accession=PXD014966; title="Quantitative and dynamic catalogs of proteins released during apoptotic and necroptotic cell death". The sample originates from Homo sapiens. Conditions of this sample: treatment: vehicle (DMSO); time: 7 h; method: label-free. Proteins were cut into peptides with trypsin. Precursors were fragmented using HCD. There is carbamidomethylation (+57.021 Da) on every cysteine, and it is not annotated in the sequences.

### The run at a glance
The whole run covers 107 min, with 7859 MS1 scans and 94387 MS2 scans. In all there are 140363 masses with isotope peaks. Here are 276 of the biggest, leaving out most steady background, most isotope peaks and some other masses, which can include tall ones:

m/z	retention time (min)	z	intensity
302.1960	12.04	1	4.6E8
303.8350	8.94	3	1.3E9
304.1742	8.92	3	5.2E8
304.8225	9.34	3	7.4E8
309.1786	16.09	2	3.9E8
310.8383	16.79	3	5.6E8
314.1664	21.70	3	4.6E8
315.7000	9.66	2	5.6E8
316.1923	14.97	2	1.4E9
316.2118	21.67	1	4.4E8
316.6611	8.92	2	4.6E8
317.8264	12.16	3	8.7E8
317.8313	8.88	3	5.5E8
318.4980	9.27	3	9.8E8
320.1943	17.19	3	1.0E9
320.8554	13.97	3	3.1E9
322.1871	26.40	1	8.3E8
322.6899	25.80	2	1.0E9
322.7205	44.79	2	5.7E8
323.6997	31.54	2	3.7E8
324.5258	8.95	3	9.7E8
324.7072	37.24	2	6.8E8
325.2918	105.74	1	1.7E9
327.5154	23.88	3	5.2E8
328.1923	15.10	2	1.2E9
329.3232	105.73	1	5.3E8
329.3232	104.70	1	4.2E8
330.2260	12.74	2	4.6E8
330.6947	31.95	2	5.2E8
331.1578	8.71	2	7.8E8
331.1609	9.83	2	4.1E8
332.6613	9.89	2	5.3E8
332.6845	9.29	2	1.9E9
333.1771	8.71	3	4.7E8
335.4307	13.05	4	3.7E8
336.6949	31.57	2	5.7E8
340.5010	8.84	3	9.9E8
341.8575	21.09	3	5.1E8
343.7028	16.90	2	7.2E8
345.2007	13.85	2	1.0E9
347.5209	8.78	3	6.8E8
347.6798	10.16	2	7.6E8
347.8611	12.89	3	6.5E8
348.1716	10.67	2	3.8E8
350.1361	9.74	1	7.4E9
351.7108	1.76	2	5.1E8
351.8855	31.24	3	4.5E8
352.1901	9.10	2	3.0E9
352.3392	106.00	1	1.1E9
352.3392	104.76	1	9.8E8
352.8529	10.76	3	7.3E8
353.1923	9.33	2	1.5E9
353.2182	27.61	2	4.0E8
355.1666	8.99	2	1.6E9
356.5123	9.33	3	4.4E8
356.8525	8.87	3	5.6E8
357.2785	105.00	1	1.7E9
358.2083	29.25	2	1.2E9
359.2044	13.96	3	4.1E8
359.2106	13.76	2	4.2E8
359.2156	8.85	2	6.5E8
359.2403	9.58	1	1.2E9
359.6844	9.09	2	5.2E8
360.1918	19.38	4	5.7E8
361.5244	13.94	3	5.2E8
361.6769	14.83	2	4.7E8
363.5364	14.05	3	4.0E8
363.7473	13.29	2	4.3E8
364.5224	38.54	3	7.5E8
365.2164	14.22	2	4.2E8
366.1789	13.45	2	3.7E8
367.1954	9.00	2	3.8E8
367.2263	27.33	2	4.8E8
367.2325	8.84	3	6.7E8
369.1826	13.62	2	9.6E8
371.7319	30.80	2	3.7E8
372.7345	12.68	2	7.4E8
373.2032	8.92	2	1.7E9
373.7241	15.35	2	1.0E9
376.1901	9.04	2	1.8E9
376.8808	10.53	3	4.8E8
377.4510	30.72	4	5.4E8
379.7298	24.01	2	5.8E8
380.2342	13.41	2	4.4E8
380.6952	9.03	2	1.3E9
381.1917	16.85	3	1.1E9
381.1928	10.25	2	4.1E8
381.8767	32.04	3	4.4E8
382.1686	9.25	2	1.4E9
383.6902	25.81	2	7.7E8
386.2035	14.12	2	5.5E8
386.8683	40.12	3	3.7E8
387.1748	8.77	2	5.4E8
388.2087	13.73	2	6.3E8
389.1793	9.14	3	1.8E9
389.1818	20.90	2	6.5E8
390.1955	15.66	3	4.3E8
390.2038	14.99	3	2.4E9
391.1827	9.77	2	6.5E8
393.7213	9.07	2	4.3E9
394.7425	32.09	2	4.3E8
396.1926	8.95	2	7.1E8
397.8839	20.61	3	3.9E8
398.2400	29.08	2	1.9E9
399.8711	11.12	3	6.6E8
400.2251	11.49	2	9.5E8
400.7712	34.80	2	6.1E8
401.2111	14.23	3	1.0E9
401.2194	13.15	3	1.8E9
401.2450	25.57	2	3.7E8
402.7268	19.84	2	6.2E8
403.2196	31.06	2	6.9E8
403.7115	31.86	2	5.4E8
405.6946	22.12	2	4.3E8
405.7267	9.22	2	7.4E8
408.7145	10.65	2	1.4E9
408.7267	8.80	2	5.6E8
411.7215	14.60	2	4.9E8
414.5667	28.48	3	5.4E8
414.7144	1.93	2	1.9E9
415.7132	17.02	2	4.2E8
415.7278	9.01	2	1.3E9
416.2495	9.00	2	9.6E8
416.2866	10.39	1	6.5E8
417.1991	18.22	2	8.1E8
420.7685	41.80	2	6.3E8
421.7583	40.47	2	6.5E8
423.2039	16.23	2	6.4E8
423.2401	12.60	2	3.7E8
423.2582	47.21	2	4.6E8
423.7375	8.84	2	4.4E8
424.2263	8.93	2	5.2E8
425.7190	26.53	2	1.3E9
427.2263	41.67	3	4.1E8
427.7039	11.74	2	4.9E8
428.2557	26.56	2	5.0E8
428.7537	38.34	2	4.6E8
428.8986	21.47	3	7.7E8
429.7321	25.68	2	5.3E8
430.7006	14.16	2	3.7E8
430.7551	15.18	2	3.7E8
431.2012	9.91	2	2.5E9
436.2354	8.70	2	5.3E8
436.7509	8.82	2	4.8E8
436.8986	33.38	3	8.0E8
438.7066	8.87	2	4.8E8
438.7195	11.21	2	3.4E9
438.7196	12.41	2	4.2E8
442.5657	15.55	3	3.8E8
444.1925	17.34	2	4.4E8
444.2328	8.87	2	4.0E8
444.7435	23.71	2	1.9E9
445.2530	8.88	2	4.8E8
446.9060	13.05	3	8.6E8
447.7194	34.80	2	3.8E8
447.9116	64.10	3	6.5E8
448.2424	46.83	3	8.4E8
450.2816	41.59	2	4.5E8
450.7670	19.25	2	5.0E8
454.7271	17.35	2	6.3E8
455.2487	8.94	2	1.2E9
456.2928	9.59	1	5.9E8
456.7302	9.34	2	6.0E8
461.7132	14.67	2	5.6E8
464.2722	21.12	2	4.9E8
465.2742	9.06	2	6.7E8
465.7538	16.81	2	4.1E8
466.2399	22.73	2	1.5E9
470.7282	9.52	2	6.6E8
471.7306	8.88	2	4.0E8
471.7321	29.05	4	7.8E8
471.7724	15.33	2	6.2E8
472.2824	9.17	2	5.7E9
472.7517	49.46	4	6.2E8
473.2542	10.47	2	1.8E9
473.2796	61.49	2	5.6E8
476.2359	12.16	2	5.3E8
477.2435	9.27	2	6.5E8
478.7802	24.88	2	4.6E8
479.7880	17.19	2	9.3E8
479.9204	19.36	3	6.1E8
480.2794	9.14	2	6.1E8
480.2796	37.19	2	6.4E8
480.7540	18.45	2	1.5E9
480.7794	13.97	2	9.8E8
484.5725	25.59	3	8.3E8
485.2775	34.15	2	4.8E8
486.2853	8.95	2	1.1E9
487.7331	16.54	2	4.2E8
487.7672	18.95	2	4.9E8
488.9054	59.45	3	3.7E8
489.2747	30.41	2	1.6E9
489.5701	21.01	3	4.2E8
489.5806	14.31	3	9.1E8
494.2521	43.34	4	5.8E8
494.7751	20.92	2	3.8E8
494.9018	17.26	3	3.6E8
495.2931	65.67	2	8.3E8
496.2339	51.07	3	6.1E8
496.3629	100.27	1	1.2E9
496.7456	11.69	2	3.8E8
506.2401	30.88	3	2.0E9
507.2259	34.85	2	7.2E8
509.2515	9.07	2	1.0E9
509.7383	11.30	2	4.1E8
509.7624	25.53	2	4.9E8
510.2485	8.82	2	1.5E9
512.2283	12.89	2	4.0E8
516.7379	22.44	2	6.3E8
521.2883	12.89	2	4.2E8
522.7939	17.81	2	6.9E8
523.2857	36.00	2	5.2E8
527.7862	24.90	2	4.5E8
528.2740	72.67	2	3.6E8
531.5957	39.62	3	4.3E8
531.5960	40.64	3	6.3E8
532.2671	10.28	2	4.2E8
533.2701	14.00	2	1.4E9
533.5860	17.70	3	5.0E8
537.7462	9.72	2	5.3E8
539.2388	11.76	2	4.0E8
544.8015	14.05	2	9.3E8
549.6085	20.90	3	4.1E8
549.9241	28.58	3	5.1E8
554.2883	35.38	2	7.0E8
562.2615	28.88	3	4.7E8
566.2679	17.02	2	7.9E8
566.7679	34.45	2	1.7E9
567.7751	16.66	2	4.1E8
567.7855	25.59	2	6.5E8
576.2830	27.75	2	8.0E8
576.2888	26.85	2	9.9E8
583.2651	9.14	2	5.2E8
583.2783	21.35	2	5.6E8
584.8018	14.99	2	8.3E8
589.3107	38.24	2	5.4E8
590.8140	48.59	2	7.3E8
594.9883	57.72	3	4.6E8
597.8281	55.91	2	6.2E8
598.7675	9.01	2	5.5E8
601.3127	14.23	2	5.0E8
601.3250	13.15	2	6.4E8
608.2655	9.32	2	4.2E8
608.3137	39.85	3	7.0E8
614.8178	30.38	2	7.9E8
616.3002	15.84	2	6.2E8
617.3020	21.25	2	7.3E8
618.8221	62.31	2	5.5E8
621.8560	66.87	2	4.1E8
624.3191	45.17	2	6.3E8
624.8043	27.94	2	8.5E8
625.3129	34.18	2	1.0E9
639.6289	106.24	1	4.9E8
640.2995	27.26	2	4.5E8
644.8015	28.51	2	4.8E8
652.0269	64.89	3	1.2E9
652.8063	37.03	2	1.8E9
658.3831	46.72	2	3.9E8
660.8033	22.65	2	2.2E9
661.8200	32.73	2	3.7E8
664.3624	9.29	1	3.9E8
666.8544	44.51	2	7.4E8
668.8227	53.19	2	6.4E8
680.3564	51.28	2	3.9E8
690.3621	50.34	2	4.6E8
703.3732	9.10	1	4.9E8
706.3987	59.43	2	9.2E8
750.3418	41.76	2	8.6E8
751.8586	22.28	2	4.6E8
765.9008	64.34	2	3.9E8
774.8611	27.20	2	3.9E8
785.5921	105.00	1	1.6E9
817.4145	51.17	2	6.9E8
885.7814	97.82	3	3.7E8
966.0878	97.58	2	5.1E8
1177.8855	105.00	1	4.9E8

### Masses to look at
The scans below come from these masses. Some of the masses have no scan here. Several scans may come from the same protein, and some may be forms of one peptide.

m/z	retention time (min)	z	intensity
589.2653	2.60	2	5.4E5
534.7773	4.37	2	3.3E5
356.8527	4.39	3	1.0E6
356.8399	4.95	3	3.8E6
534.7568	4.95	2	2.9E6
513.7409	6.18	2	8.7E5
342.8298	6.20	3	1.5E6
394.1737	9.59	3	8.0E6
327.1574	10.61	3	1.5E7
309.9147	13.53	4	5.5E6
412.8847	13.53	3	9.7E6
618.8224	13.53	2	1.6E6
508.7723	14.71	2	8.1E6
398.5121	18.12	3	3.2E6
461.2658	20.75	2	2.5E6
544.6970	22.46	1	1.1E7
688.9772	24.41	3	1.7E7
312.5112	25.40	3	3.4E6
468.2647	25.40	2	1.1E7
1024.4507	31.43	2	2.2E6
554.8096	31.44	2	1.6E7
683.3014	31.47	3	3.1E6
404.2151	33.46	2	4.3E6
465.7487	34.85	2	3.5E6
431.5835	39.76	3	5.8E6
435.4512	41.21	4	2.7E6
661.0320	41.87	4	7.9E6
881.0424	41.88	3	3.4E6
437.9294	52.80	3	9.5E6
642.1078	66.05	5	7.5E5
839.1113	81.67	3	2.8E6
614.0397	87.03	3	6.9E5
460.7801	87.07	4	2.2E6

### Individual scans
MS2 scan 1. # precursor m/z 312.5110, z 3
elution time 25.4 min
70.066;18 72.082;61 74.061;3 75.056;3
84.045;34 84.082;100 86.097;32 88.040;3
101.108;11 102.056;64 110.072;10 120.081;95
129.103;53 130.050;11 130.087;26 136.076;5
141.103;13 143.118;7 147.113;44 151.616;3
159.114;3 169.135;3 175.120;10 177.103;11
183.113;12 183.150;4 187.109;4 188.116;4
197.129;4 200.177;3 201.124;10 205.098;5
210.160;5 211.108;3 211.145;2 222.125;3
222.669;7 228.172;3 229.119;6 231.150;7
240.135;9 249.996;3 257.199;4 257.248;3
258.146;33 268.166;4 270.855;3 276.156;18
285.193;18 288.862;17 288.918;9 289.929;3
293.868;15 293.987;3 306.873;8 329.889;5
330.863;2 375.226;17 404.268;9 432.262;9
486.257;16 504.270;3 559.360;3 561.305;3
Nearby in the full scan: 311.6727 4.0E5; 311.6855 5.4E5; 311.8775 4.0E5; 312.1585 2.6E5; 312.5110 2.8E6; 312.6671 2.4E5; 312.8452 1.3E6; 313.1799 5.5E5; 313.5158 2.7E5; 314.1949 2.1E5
Putative IDs: {"KVGFEVEK": 0.99}
Labelled peaks: 84.082 Imm-K-NH3, 120.081 Imm-F, 102.056 Imm-E, 72.082 Imm-V, 129.103 y1-H2O, 147.113 y1, 84.045 Imm-E-H2O, 258.146 y2-H2O, 130.087 y1-NH3, 285.193 b3, 276.156 y2, 375.226 y3, 486.257 y4-H2O, 177.103 int(GF-CO), 101.108 a1, 201.124 int(EV-CO), 432.262 b4, 404.268 a4, 229.119 int(EV), 205.098 int(GF), 210.160 b2-H2O, 268.166 b3-NH3, 188.116 y3++, 257.199 a3, 211.108 int(EV-H2O), 74.061 y1++, 504.270 y4, 561.305 b5, 200.177 a2, 228.172 b2, 211.145 b2-NH3

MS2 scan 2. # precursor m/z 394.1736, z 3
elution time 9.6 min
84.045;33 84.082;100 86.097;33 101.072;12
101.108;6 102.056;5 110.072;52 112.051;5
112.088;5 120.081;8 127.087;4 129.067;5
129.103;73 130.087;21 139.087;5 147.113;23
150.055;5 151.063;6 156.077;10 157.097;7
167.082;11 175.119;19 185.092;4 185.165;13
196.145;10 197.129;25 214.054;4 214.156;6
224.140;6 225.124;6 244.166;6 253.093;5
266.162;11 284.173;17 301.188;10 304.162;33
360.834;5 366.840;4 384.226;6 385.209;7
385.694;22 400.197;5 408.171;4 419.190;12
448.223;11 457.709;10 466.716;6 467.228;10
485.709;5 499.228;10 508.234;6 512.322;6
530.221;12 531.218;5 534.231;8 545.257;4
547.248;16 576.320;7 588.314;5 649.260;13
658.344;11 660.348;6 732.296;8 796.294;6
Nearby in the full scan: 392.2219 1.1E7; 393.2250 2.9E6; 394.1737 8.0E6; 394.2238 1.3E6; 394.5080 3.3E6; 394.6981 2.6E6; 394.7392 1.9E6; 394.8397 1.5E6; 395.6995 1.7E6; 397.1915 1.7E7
Putative IDs: {"TM(ox)DRFDDHK": 0.90}
Labelled peaks: 84.082 Imm-K-NH3, 129.103 y1-H2O, 110.072 Imm-H, 147.113 y1, 130.087 y1-NH3, 284.173 y2, 266.162 y2-H2O, 457.709 y7-H2O++, 120.081 Imm-F, 466.716 y7++, 101.108 Imm-K, 112.088 Imm-R-NH3, 400.197 y6-H2O++, 531.218 y8-H2O++, 185.092 b2-CH4SO

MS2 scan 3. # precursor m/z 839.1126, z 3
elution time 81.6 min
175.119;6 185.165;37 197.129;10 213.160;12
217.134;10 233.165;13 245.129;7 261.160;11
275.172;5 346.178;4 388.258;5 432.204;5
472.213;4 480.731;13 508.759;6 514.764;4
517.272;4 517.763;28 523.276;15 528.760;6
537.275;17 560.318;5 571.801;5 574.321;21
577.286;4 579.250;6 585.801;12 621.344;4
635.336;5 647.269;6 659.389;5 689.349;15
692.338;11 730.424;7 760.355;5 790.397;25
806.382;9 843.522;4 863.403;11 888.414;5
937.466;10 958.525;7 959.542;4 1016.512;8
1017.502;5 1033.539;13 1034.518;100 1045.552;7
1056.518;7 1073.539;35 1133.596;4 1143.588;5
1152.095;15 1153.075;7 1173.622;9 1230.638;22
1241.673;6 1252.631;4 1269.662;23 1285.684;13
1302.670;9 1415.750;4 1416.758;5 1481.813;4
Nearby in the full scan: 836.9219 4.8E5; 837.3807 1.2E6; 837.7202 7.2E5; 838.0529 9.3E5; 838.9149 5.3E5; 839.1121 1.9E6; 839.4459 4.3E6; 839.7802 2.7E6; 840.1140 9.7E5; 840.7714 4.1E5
Putative IDs: {"VIPSQEHLNGPLPVPFTN(deam)GEIQK": 0.90}
Labelled peaks: 1034.518 y9, 185.165 a2, 517.763 y9++, 790.397 y7, 1230.638 y11, 574.321 y5, 1152.095 y21++, 689.349 y6, 1285.684 b12, 213.160 b2, 692.338 int(PSQEHL), 217.134 int(PF-CO), 937.466 y8, 197.129 int(PV), 1016.512 y9-H2O, 245.129 int(PF), 508.759 y9-H2O++, 579.250 int(PSQEH), 647.269 int(PFTN(deam)GE), 275.172 y2, 388.258 y3, 1481.813 b14, 1133.596 y10, 346.178 int(PFT)

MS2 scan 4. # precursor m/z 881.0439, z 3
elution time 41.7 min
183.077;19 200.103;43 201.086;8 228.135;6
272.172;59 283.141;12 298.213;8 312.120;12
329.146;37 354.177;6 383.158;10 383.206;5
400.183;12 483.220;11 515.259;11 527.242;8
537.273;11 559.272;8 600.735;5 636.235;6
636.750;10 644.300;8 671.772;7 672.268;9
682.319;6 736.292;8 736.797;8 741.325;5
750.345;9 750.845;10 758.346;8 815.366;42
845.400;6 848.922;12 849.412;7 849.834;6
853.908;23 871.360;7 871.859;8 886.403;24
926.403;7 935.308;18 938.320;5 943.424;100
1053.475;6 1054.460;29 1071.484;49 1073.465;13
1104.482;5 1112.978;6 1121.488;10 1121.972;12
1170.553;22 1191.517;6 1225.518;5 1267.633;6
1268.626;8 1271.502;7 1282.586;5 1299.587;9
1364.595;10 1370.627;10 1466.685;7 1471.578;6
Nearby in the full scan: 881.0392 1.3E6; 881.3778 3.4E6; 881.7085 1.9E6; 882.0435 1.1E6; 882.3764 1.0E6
Putative IDs: {"AQEAPGQAEPPAAAEVQGAGNENEPR + an iron(III) ion in place of three protons (+52.911 Da) (site open)": 0.90}
Labelled peaks: 943.424 y9, 272.172 y2, 1071.484 y10, 200.103 b2, 815.366 y7, 329.146 b3, 1054.460 y10-NH3, 886.403 y8, 853.908 y17++, 1170.553 y11, 183.077 b2-NH3, 935.308 b9, 400.183 b4, 312.120 b3-NH3, 283.141 int(PGQ), 515.259 y4, 383.158 b4-NH3, 1370.627 y13, 1299.587 y12, 758.346 y6, 527.242 y10-H2O++, 644.300 y5, 201.086 int(EA), 926.403 y9-NH3, 354.177 int(APGQ), 1053.475 y10-H2O, 682.319 b7, 1471.578 b15, 228.135 int(VQ), 845.400 y17-NH3++, 383.206 y3-H2O, 741.325 y6-NH3

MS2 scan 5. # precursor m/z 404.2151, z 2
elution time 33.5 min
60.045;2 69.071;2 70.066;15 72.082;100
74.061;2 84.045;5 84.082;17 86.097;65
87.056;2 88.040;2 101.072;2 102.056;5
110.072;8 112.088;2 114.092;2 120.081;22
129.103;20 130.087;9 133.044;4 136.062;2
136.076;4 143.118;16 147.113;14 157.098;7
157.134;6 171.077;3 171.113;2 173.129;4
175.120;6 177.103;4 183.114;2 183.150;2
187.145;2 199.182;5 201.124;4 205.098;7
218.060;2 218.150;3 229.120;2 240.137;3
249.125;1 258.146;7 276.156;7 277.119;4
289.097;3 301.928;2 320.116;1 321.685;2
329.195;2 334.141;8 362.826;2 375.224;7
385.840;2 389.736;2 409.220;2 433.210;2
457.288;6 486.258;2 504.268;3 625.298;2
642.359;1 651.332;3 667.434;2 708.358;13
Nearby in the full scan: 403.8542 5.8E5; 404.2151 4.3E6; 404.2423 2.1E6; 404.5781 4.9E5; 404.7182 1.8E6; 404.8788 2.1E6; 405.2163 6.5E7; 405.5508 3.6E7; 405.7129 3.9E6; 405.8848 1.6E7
Relative to scan 1, the neutral mass is about 128.10 Da lighter. Recurring here: that scan's y1, y2, y3 and y4. Shifted by that mass: scan 1's b3 to 157.098 (b2 here), b5 to 433.210 (b4 here).
Putative IDs: {"VGFEVEK": 0.99}
Labelled peaks: 72.082 Imm-V, 120.081 Imm-F, 129.103 a2, 84.082 Imm-K-NH3, 147.113 y1, 708.358 y6, 130.087 y1-NH3, 334.141 int(GFE), 276.156 y2, 157.098 b2, 375.224 y3, 205.098 int(GF), 258.146 y2-H2O, 102.056 Imm-E, 84.045 Imm-E-H2O, 201.124 int(EV-CO), 177.103 int(GF-CO), 277.119 int(FE), 504.268 y4, 651.332 y5, 229.120 int(EV), 433.210 b4, 486.258 y4-H2O, 249.125 int(FE-CO)

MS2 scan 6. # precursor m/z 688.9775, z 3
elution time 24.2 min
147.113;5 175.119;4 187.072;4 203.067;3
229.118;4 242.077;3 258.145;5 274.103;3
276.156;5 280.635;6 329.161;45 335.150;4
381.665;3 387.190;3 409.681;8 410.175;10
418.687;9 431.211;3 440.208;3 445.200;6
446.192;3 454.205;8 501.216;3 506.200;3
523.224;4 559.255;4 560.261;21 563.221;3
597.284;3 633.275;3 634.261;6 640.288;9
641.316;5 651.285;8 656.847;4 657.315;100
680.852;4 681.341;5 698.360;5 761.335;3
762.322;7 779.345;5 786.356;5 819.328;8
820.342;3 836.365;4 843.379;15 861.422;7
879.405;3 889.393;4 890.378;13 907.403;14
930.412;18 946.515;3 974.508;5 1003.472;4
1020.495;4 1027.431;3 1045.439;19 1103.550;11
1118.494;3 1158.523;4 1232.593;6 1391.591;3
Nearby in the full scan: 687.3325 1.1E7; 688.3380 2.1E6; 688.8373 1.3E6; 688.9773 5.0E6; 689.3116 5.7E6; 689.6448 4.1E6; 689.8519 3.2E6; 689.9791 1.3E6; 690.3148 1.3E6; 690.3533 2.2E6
Putative IDs: {"QQHEGAQGALDSGEPPQCR": 0.99}
Labelled peaks: 657.315 y5, 329.161 y5++, 560.261 y4, 1045.439 y9, 930.412 y8, 843.379 y7, 907.403 b9, 890.378 b9-NH3, 410.175 b8-NH3++, 418.687 b8++, 640.288 b13++, 454.205 b9++, 651.285 b6, 409.681 b8-H2O++, 762.322 b7-NH3, 280.635 y4++, 634.261 b6-NH3, 445.200 b9-H2O++, 779.345 b7, 786.356 y6, 187.072 int(EG), 1158.523 y10, 836.365 b8, 175.119 y1, 523.224 b4, 889.393 b9-H2O, 559.255 b11-H2O++, 229.118 int(LD), 1020.495 b10, 335.150 y2, 633.275 b6-H2O, 506.200 b4-NH3, 387.190 int(ALDS), 563.221 b5-NH3, 203.067 int(DS), 1391.591 b14-NH3, 1118.494 b11-NH3, 879.405 a9, 761.335 b7-H2O, 274.103 int(SGE), 381.665 b7-NH3++, 1027.431 y9-H2O

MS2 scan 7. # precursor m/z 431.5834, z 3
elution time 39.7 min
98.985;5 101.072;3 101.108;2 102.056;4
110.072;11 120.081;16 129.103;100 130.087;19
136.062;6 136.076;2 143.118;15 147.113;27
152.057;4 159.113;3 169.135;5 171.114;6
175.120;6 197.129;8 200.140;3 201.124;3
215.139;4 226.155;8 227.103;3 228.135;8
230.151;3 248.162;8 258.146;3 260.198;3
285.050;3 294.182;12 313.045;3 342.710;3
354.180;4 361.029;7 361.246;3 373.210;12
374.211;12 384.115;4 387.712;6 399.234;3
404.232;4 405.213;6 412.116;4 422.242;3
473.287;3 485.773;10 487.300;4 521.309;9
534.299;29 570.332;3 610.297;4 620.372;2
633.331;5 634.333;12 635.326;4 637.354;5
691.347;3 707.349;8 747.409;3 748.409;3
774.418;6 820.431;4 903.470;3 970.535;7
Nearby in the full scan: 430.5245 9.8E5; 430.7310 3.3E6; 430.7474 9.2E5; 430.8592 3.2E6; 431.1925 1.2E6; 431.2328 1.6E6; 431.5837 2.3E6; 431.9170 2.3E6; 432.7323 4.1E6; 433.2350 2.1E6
Putative IDs: {"PKPPVHFEITK": 0.99}
Labelled peaks: 129.103 y1-H2O, 534.299 y9++, 147.113 y1, 130.087 y1-NH3, 120.081 Imm-F, 294.182 int(PPV), 110.072 Imm-H, 485.773 y8++, 248.162 y2, 226.155 b2, 707.349 int(PPVHFE), 970.535 y8, 774.418 y6, 387.712 y6++, 637.354 y5, 102.056 Imm-E, 610.297 int(PVHFE), 361.246 y3, 399.234 y10+++, 230.151 y2-H2O, 101.108 Imm-K

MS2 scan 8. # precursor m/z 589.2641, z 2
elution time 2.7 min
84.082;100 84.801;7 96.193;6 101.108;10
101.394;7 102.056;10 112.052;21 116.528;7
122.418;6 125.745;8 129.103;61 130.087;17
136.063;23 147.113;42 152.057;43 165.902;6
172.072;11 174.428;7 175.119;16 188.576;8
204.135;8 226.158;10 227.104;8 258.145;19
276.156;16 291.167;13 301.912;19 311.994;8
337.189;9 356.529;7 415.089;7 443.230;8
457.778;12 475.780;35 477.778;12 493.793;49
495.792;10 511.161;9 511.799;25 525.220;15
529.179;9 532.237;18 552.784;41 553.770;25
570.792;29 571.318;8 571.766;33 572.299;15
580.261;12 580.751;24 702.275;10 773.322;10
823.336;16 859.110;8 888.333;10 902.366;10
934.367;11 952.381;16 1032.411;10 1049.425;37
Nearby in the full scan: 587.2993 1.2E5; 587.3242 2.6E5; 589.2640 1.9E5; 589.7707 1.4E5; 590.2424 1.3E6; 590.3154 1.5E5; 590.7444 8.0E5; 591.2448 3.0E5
Putative IDs: {"KPESTDDEEK": 0.99}
Labelled peaks: 84.082 Imm-K-NH3, 129.103 y1-H2O, 147.113 y1, 1049.425 y9, 580.751 precursor-NH3++, 258.145 y2-H2O, 130.087 y1-NH3, 823.336 y7, 276.156 y2, 952.381 y8, 525.220 y9++, 580.261 precursor-H2O++, 934.367 y8-H2O, 226.158 b2, 902.366 b8, 1032.411 y9-NH3, 101.108 a1, 102.056 Imm-E, 337.189 b3-H2O

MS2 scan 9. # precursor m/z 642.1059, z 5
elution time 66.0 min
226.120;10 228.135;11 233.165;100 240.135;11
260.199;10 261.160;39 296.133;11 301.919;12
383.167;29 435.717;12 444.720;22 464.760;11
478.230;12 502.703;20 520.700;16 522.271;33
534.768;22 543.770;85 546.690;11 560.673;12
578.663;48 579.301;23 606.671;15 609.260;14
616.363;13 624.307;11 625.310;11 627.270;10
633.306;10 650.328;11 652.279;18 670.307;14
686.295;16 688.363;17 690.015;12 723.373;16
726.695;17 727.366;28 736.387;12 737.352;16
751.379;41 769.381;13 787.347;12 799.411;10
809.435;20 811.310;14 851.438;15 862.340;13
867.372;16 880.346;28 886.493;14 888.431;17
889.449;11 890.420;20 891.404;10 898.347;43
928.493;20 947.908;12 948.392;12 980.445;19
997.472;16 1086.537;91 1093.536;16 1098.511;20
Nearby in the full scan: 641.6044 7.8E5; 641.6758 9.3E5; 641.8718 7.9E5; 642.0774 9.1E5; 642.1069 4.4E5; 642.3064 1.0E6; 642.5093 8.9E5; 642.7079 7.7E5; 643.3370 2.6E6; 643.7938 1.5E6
Putative IDs: {"GTHSPESDSIQWFHNGNLIPTHTQPSYR": 0.90}
Labelled peaks: 1086.537 y9, 543.770 y9++, 898.347 b9, 751.379 y6, 522.271 y4, 383.167 b4, 880.346 b9-H2O, 534.768 y9-H2O++, 444.720 y7++, 888.431 y7, 609.260 b6, 811.310 b8, 690.015 y17+++, 435.717 y7-H2O++, 947.908 b17++, 650.328 y5, 296.133 b3, 633.306 y5-NH3, 799.411 y14++

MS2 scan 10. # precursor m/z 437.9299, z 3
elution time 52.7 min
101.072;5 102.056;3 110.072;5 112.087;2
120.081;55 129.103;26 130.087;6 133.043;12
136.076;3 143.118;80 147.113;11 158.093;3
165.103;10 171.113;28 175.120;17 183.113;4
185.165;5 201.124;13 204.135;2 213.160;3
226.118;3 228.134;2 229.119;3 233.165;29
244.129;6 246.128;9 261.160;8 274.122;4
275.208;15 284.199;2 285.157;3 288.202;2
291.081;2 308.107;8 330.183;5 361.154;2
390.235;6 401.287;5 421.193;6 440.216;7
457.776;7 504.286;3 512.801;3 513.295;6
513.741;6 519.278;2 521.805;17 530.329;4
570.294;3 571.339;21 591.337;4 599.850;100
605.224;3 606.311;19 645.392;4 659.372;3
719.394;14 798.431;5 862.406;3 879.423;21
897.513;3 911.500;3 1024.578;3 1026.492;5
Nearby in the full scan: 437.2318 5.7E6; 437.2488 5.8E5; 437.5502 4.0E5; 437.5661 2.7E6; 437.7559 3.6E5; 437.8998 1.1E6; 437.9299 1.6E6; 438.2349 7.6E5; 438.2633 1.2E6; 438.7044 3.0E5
Putative IDs: {"LGVQVREELLR": 0.99}
Labelled peaks: 599.850 y10++, 143.118 a2, 171.113 b2, 571.339 y9++, 175.120 y1, 521.805 y8++, 457.776 y7++, 401.287 y3, 101.072 Imm-Q, 591.337 y10-NH3++, 530.329 y4, 659.372 y5, 911.500 b8, 504.286 b9-NH3++, 897.513 y7-NH3, 158.093 y1-NH3, 285.157 int(GVQ), 1024.578 b9, 102.056 Imm-E, 112.087 Imm-R-NH3, 288.202 y2, 228.134 int(VQ)
Looks chimeric with: AVLFCLSEDKK (3+), giving 147.113 y1, 275.208 y2, 284.199 b3, 390.235 y3, 519.278 y4, 606.311 y5, 719.394 y6, 879.423 y7, 1026.492 y8

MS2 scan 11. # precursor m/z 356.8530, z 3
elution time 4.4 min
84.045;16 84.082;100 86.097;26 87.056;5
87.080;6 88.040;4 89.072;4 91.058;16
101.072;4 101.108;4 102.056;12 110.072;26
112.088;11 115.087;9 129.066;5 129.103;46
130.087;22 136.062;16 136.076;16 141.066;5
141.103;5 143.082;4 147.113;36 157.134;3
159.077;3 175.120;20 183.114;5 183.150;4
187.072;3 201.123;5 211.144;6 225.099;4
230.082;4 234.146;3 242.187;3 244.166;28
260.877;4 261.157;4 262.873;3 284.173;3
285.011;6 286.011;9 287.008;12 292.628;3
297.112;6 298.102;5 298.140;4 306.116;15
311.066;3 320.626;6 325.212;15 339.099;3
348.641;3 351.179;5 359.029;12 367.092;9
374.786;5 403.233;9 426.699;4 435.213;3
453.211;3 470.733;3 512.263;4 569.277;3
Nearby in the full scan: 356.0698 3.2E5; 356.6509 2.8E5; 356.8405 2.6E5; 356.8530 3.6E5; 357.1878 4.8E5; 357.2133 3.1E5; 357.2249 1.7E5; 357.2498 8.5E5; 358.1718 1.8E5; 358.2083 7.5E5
Putative IDs: {"KADLENHNK": 0.99}
Labelled peaks: 84.082 Imm-K-NH3, 129.103 y1-H2O, 147.113 y1, 86.097 Imm-L/I, 110.072 Imm-H, 130.087 y1-NH3, 84.045 Imm-E-H2O, 102.056 Imm-E, 87.056 Imm-N, 351.179 precursor-NH3+++, 183.114 b2-NH3, 298.140 b3-NH3, 261.157 y2, 512.263 y4, 101.108 a1, 88.040 Imm-D, 426.699 y7-NH3++, 470.733 y8++, 435.213 y7++, 453.211 b8-NH3++

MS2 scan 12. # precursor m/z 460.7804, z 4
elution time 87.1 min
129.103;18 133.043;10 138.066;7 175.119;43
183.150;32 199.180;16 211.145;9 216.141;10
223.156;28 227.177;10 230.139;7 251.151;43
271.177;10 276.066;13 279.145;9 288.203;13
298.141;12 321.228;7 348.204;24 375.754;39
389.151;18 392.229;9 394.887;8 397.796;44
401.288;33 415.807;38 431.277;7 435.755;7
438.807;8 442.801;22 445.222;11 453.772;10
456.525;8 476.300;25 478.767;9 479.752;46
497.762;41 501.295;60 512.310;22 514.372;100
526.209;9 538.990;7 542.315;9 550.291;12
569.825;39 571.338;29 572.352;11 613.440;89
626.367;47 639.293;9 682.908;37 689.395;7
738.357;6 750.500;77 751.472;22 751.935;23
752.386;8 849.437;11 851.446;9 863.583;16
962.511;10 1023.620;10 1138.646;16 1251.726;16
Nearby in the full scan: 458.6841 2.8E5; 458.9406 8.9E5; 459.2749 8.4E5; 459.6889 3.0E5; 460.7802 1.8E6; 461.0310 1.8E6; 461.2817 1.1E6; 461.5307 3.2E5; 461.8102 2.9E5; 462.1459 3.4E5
Putative IDs: {"KPLHLLDCIHVLLIR": 0.99}
Labelled peaks: 514.372 y4, 613.440 y5, 750.500 y6, 501.295 y12+++, 626.367 y10++, 175.119 y1, 251.151 int(LH), 569.825 y9++, 375.754 y6++, 682.908 y11++, 401.288 y3, 183.150 int(PL-CO), 571.338 y14+++, 223.156 int(LH-CO), 476.300 b4, 348.204 int(PLH), 512.310 y8++, 389.151 int(LDC), 863.583 y7, 1251.726 y10, 199.180 int(LL-CO), 1138.646 y9, 288.203 y2, 276.066 int(DC), 572.352 b5-NH3, 1023.620 y8, 133.043 Imm-C(cam), 271.177 y2-NH3, 227.177 int(LL), 526.209 int(DCIH), 211.145 int(PL), 456.525 precursor-NH3++++, 230.139 b4-NH3++, 538.990 y13+++, 689.395 int(PLHLLD), 321.228 b3-H2O

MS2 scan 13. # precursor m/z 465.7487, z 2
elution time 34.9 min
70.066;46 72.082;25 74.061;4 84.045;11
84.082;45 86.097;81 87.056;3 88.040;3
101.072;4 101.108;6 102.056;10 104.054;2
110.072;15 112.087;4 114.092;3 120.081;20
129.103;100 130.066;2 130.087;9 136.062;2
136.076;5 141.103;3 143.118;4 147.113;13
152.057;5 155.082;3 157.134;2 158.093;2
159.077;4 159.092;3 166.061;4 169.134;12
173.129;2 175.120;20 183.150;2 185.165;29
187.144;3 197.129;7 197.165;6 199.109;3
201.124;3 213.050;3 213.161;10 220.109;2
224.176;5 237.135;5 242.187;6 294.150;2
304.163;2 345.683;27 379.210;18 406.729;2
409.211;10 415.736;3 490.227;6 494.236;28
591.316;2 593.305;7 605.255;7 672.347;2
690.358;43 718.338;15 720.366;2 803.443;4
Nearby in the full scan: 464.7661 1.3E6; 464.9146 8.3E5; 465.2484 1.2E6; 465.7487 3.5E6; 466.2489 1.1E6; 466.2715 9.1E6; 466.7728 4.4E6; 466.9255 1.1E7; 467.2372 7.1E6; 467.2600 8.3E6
Putative IDs: {"LPESLM(ox)PK": 0.55}
Labelled peaks: 129.103 y1-H2O, 86.097 Imm-L/I, 70.066 Imm-P, 84.082 Imm-K-NH3, 147.113 y1, 84.045 Imm-E-H2O, 102.056 Imm-E, 409.211 y7++, 130.087 y1-NH3, 101.108 Imm-K, 720.366 y6, 591.316 y5, 183.150 a2, 104.054 Imm-M

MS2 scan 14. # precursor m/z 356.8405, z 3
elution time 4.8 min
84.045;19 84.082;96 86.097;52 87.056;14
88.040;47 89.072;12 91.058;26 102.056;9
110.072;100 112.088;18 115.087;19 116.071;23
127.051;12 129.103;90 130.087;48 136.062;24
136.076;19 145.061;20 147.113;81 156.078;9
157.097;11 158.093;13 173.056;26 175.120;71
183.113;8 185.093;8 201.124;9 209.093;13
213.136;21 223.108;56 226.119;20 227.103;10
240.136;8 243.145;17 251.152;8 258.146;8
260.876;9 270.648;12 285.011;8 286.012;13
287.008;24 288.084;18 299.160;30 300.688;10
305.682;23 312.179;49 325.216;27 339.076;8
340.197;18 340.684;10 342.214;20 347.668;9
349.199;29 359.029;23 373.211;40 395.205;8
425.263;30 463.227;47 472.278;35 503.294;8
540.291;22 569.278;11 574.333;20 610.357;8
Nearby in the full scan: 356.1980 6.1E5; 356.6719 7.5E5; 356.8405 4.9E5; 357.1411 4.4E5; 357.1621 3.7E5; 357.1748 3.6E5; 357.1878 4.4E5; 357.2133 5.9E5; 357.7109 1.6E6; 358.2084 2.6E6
Putative IDs: {"IGGEDGDIHR": 0.99}
Labelled peaks: 110.072 Imm-H, 175.120 y1, 86.097 Imm-L/I, 312.179 y2, 88.040 Imm-D, 299.160 y5++, 425.263 y3, 540.291 y4, 213.136 y3++, 84.045 Imm-E-H2O, 288.084 int(DGD), 112.088 Imm-R-NH3, 158.093 y1-NH3, 270.648 y4++, 347.668 y6-H2O++, 102.056 Imm-E

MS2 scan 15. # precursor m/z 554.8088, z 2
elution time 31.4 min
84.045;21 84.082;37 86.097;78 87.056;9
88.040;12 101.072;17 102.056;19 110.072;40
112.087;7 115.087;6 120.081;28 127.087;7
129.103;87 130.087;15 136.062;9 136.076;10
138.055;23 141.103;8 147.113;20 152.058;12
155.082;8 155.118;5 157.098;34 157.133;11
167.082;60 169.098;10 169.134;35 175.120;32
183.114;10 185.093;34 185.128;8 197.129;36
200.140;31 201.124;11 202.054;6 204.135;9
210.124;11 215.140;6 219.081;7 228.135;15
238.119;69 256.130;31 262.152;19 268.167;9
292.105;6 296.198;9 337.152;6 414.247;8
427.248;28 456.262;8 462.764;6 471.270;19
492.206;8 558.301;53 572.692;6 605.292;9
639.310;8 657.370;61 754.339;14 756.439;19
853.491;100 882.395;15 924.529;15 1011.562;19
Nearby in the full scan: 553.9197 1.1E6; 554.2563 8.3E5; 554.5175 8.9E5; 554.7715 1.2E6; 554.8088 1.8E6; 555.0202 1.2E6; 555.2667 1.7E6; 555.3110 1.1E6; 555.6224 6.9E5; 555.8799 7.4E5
Putative IDs: {"PSAPVVSGPAAR": 0.99}
Labelled peaks: 853.491 y9, 238.119 b3-H2O, 657.370 y7, 167.082 b2-H2O, 558.301 y6, 197.129 int(PV), 169.134 int(PV-CO), 157.098 a2, 185.093 b2, 175.120 y1, 256.130 b3, 427.248 y9++, 1011.562 y11, 756.439 y8, 471.270 y5, 228.135 a3, 924.529 y10, 169.098 int(AP), 296.198 int(PVV), 268.167 int(APV), 155.082 int(GP), 141.103 int(AP-CO), 414.247 y4, 112.087 Imm-R-NH3, 127.087 int(GP-CO), 462.764 y10++

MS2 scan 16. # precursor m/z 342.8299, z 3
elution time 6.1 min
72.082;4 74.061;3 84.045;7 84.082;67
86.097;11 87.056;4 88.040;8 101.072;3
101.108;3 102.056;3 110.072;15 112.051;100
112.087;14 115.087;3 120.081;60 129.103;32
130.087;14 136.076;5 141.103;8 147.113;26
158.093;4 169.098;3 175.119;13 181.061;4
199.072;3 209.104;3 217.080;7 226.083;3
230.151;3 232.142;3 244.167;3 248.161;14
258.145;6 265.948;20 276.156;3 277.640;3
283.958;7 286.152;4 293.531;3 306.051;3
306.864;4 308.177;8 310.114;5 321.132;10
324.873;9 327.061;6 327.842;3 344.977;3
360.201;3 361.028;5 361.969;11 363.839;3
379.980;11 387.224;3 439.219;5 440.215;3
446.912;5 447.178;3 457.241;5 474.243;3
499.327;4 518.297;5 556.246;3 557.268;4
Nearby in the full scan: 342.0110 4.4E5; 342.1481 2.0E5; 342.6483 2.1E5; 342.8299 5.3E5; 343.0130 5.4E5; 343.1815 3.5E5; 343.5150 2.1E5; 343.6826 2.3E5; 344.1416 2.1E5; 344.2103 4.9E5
Putative IDs: {"FNAHHGDTK": 0.95}
Labelled peaks: 84.082 Imm-K-NH3, 120.081 Imm-F, 129.103 y1-H2O, 147.113 y1, 110.072 Imm-H, 248.161 y2, 130.087 y1-NH3, 88.040 Imm-D, 310.114 int(HGD), 87.056 Imm-N, 557.268 y5, 74.061 y1++, 230.151 y2-H2O, 101.108 Imm-K, 447.178 int(HHGD)

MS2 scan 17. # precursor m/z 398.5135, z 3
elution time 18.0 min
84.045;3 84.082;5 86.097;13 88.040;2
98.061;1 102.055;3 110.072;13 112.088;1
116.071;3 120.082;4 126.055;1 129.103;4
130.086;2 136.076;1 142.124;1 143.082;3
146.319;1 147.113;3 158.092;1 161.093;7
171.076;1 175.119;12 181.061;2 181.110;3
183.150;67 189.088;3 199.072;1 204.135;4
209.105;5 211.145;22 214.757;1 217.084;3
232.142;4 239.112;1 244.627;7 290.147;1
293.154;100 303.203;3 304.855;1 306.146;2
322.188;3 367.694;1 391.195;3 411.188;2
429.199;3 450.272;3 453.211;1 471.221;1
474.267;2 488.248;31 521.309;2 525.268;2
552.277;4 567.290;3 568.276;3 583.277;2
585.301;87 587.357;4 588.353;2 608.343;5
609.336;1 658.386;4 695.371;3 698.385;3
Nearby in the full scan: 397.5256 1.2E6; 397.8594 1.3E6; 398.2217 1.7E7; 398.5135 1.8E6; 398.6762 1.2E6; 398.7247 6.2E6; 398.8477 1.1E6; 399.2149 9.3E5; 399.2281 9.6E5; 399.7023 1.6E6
Putative IDs: no peptide assigned
Part of the spectrum fits: TSSAFVGK (2+), giving 147.113 y1, 189.088 b2, 204.135 y2, 303.203 y3, 450.272 y4, 521.309 y5, 608.343 y6, 695.371 y7

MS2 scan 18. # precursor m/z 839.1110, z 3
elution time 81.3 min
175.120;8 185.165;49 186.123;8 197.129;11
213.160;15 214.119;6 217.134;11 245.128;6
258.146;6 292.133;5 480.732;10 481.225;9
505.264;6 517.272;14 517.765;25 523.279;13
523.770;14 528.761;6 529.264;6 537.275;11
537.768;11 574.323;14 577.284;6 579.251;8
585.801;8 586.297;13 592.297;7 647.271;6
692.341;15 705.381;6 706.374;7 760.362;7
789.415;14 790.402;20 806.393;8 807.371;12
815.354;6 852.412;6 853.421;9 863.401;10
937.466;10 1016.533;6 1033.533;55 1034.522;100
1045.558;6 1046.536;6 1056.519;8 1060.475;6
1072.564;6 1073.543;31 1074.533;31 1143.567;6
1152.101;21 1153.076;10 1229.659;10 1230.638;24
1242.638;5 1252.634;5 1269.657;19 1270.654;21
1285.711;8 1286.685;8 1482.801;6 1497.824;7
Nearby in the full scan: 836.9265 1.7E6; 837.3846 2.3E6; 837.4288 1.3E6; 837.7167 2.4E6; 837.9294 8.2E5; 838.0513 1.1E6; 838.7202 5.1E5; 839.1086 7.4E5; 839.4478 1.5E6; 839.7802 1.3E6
Putative IDs: {"VIPSQEHLNGPLPVPFTN(deam)GEIQK": 0.45, "VIPSQEHLN(deam)GPLPVPFTNGEIQK": 0.35}
Labelled peaks (first sequence): 1034.522 y9, 185.165 a2, 517.765 y9++, 1230.638 y11, 1152.101 y21++, 790.402 y7, 213.160 b2, 692.341 int(PSQEHL), 574.323 y5, 937.466 y8, 1285.711 b12, 1497.824 y14, 529.264 b10-H2O++, 1143.567 y21-NH3++, 647.271 int(PFTN(deam)GE), 258.146 y2-NH3

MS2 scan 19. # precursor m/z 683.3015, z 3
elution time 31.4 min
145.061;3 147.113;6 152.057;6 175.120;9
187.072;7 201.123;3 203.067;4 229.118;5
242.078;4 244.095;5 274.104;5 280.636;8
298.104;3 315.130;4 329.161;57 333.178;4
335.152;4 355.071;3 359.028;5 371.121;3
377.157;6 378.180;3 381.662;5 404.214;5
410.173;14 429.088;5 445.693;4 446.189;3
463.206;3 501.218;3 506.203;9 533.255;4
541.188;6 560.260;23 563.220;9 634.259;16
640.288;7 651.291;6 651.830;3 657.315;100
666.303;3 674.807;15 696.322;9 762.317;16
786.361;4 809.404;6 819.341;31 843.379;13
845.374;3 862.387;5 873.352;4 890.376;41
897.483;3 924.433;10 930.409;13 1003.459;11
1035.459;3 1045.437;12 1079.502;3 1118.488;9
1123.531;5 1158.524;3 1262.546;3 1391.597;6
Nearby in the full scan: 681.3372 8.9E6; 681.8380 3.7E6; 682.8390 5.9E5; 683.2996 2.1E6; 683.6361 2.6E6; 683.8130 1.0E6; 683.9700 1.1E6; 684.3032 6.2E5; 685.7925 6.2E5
Against scan 6, this peptide measures about 17.03 Da lighter. Recurring here: that scan's y4++, y5, y5++, y6, y7, y8, y9 and y10. Shifted by that mass, divided by the ion's charge: scan 6's b4 to 506.203, b6 to 634.259, b7 to 762.317, b8 to 819.341, b8++ to 410.173.
Putative IDs: {"(pyro)-QQHEGAQGALDSGEPPQCR": 0.99}
Labelled peaks: 657.315 y5, 329.161 y5++, 890.376 b9, 819.341 b8, 560.260 y4, 762.317 b7, 634.259 b6, 410.173 b8++, 930.409 y8, 843.379 y7, 1045.437 y9, 1003.459 b10, 1118.488 b11, 506.203 b4, 563.220 b5, 175.120 y1, 280.636 y4++, 187.072 int(EG), 640.288 y5-NH3, 377.157 b3, 1391.597 b14, 229.118 int(LD), 862.387 a9, 381.662 b7++, 274.104 int(SGE), 786.361 y6, 203.067 int(DS), 873.352 b9-NH3, 335.152 y2, 445.693 b9++, 463.206 y3, 1262.546 b13, 201.123 int(LD-CO), 145.061 int(SG), 1158.524 y10
Looks chimeric with: QDAQDLYEAGEK (2+), giving 147.113 y1, 244.095 b2, 315.130 b3, 333.178 y3, 404.214 y4, 533.255 y5, 696.322 y6, 809.404 y7, 924.433 y8, 1123.531 y10

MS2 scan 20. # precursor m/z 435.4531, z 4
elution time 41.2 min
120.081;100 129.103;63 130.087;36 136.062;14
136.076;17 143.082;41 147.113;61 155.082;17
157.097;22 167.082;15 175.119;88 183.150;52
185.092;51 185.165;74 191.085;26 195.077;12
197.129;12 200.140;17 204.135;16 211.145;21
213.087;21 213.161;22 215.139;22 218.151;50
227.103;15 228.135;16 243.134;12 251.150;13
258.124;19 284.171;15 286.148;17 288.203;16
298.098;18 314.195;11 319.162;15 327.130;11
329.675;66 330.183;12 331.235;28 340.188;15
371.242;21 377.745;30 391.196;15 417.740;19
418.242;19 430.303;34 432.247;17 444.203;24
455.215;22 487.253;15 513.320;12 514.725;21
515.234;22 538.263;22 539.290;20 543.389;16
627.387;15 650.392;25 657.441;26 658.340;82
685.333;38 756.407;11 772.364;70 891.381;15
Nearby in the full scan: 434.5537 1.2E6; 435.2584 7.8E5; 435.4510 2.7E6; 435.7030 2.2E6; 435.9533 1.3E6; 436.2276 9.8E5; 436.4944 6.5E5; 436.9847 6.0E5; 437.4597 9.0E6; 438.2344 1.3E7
Putative IDs: {"PLEEEIHFNDACHK": 0.99}
Labelled peaks: 120.081 Imm-F, 129.103 y1-H2O, 147.113 y1, 183.150 a2, 130.087 y1-NH3, 444.203 y3, 514.725 y8++, 211.145 b2, 258.124 y4++, 891.381 y7, 340.188 b3, 284.171 y2

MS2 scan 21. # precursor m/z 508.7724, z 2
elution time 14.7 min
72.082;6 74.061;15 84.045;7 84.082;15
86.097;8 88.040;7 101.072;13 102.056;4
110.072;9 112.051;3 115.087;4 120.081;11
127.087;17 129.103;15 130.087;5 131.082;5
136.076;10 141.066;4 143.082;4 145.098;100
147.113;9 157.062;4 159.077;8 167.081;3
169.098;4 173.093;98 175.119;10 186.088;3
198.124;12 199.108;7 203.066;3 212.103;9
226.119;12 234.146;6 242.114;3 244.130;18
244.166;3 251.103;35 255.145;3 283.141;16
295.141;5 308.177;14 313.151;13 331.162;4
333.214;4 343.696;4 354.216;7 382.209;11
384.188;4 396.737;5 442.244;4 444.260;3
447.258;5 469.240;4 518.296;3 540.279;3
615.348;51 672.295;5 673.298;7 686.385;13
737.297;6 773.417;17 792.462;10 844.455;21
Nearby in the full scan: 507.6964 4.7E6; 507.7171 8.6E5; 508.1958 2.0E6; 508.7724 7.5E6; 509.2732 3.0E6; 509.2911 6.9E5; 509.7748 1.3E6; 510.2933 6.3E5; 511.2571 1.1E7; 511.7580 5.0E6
Putative IDs: {"TAASAPANVSK": 0.99}
Labelled peaks: 145.098 a2, 173.093 b2, 615.348 y6, 844.455 y9, 244.130 b3, 773.417 y8, 283.141 int(PAN), 74.061 a1, 129.103 y1-H2O, 84.082 Imm-K-NH3, 308.177 y6++, 313.151 b4-H2O, 686.385 y7, 226.119 b3-H2O, 382.209 int(PANV), 147.113 y1, 159.077 int(AS), 72.082 Imm-V, 234.146 y2, 447.258 y4, 131.082 int(AS-CO), 130.087 y1-NH3, 343.696 y7++, 115.087 int(AA-CO), 331.162 b4, 143.082 int(AA), 469.240 int(PANVS), 384.188 b5-H2O, 333.214 y3, 141.066 int(AS-H2O), 169.098 int(AP), 518.296 y5, 186.088 int(AN)

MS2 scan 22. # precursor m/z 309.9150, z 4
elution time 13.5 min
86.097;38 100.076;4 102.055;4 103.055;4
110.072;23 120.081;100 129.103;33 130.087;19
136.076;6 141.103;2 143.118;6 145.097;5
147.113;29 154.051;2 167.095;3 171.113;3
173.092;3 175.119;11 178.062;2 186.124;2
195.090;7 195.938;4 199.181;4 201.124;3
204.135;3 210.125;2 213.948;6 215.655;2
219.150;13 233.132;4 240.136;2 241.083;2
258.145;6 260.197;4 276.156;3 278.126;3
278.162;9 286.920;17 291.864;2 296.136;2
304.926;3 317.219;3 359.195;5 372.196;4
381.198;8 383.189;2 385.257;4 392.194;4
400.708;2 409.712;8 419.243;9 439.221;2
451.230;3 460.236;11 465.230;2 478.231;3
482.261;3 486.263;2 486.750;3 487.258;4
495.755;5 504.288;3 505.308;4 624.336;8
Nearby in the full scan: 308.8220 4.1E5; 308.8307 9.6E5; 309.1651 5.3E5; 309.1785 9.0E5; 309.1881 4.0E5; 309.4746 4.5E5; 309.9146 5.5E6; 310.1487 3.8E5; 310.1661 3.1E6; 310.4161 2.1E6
Putative IDs: {"FVATGHGKYEK": 0.99}
Labelled peaks: 120.081 Imm-F, 129.103 y1-H2O, 147.113 y1, 110.072 Imm-H, 130.087 y1-NH3, 219.150 a2, 460.236 y8++, 409.712 y7++, 381.198 y6++, 624.336 y5, 195.090 int(GH), 143.118 int(VA-CO), 136.076 Imm-Y, 258.145 y2-H2O, 495.755 y9++, 145.097 int(AT-CO), 102.055 Imm-E, 372.196 y6-H2O++, 167.095 int(GH-CO), 451.230 y8-H2O++, 276.156 y2, 278.126 int(TGH-H2O), 486.750 y9-H2O++, 478.231 int(GKYE), 171.113 int(VA), 173.092 int(AT), 439.221 y3, 186.124 int(GK), 296.136 int(TGH), 400.708 y7-H2O++

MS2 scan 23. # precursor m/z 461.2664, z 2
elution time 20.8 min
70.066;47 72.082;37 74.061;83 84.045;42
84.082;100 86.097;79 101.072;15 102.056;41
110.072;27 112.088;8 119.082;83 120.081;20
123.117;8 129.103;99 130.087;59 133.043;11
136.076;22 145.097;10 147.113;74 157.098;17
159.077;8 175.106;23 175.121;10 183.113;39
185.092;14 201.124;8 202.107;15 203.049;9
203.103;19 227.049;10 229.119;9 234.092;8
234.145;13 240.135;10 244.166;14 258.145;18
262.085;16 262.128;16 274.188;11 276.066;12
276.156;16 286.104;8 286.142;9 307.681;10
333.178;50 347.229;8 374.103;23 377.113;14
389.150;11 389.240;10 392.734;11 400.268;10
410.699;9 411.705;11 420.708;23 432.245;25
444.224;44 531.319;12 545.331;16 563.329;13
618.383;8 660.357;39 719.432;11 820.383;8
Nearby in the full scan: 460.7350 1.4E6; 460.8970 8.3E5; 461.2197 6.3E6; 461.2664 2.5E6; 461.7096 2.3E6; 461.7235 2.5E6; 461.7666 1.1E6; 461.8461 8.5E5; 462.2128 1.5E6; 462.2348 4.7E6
Putative IDs: {"TTTTAVISK": 0.99}
Labelled peaks: 84.082 Imm-K-NH3, 129.103 y1-H2O, 74.061 a1, 86.097 Imm-L/I, 147.113 y1, 130.087 y1-NH3, 72.082 Imm-V, 175.106 a2, 203.103 b2, 276.156 a3, 185.092 b2-H2O, 234.145 y2, 719.432 y7, 286.142 b3-H2O, 347.229 y3, 618.383 y6
Looks chimeric with: TCDLVGEK (2+), giving 262.085 b2, 333.178 y3, 377.113 b3, 432.245 y4, 545.331 y5, 660.357 y6, 820.383 y7

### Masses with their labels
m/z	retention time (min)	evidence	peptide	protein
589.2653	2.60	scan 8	KPESTDDEEK	HERC2 (or a close relative)
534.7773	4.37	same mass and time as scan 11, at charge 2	KADLENHNK	HERC2
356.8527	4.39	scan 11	KADLENHNK	HERC2
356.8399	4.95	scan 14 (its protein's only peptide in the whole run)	IGGEDGDIHR	HMSD (rests on one peptide)
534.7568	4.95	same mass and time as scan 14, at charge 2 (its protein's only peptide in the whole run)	IGGEDGDIHR	HMSD (rests on one peptide)
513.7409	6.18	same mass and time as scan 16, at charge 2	FNAHHGDTK	MVD
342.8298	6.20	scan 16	FNAHHGDTK	MVD
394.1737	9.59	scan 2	TM(ox)DRFDDHK	ATP6AP1
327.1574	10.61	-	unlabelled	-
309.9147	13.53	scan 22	FVATGHGKYEK	LSP1
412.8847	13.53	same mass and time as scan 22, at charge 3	FVATGHGKYEK	LSP1
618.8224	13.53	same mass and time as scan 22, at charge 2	FVATGHGKYEK	LSP1
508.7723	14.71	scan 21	TAASAPANVSK	REPS1
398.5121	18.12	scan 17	unlabelled	-
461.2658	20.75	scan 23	TTTTAVISK	MVD
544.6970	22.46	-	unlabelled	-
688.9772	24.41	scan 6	QQHEGAQGALDSGEPPQCR	LSP1
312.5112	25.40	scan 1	KVGFEVEK	ATXN10
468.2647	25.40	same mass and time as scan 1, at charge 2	KVGFEVEK	ATXN10
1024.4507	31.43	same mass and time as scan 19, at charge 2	(pyro)-QQHEGAQGALDSGEPPQCR	LSP1
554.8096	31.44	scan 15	PSAPVVSGPAAR	SIRPA (or a close relative)
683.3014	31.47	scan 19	(pyro)-QQHEGAQGALDSGEPPQCR	LSP1
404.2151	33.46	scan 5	VGFEVEK	ATXN10
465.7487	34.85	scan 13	LPESLM(ox)PK (uncertain)	REPS1, if the peptide is right
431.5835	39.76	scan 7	PKPPVHFEITK	ARHGAP35
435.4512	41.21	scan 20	PLEEEIHFNDACHK	DENND4A
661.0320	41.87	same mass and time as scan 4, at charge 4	AQEAPGQAEPPAAAEVQGAGNENEPR plus an iron(III) ion in place of three protons (+52.911 Da), site not determined	NHERF1
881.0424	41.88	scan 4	AQEAPGQAEPPAAAEVQGAGNENEPR + an iron(III) ion in place of three protons (+52.911 Da) (site open)	NHERF1
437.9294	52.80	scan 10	LGVQVREELLR	NHERF1
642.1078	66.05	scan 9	GTHSPESDSIQWFHNGNLIPTHTQPSYR	FCGR2C (or a close relative)
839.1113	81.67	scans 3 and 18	VIPSQEHLNGPLPVPFTN(deam)GEIQK	NHERF1
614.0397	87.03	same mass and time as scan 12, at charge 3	KPLHLLDCIHVLLIR	NUP155
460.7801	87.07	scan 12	KPLHLLDCIHVLLIR	NUP155

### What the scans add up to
- Scans 1 and 5: 2 peptides of Ataxin-10 (ATXN10, Q9UBB4). These scans cover residues 452-459 of its 475 residues.
- Scans 3, 4 and 10: 3 peptides of Na(+)/H(+) exchange regulatory cofactor NHE-RF1 (NHERF1, O14745). These scans cover residues 102-138 and 244-266 of its 358 residues. Scan 18 may belong here too.
- Scans 6, 19 and 22: 2 peptides of Lymphocyte-specific protein 1 (LSP1, P33241). These scans cover residues 92-110 and 320-330 of its 339 residues.
- Scans 8 and 11: 2 peptides of E3 ubiquitin-protein ligase HERC2 (HERC2, O95714). These scans cover residues 1212-1220 and 1562-1571 of its 4834 residues. 1 of the peptides could also come from a close relative.
- Scans 16 and 23: 2 peptides of Diphosphomevalonate decarboxylase (MVD, P53602). These scans cover residues 50-58 and 291-299 of its 400 residues.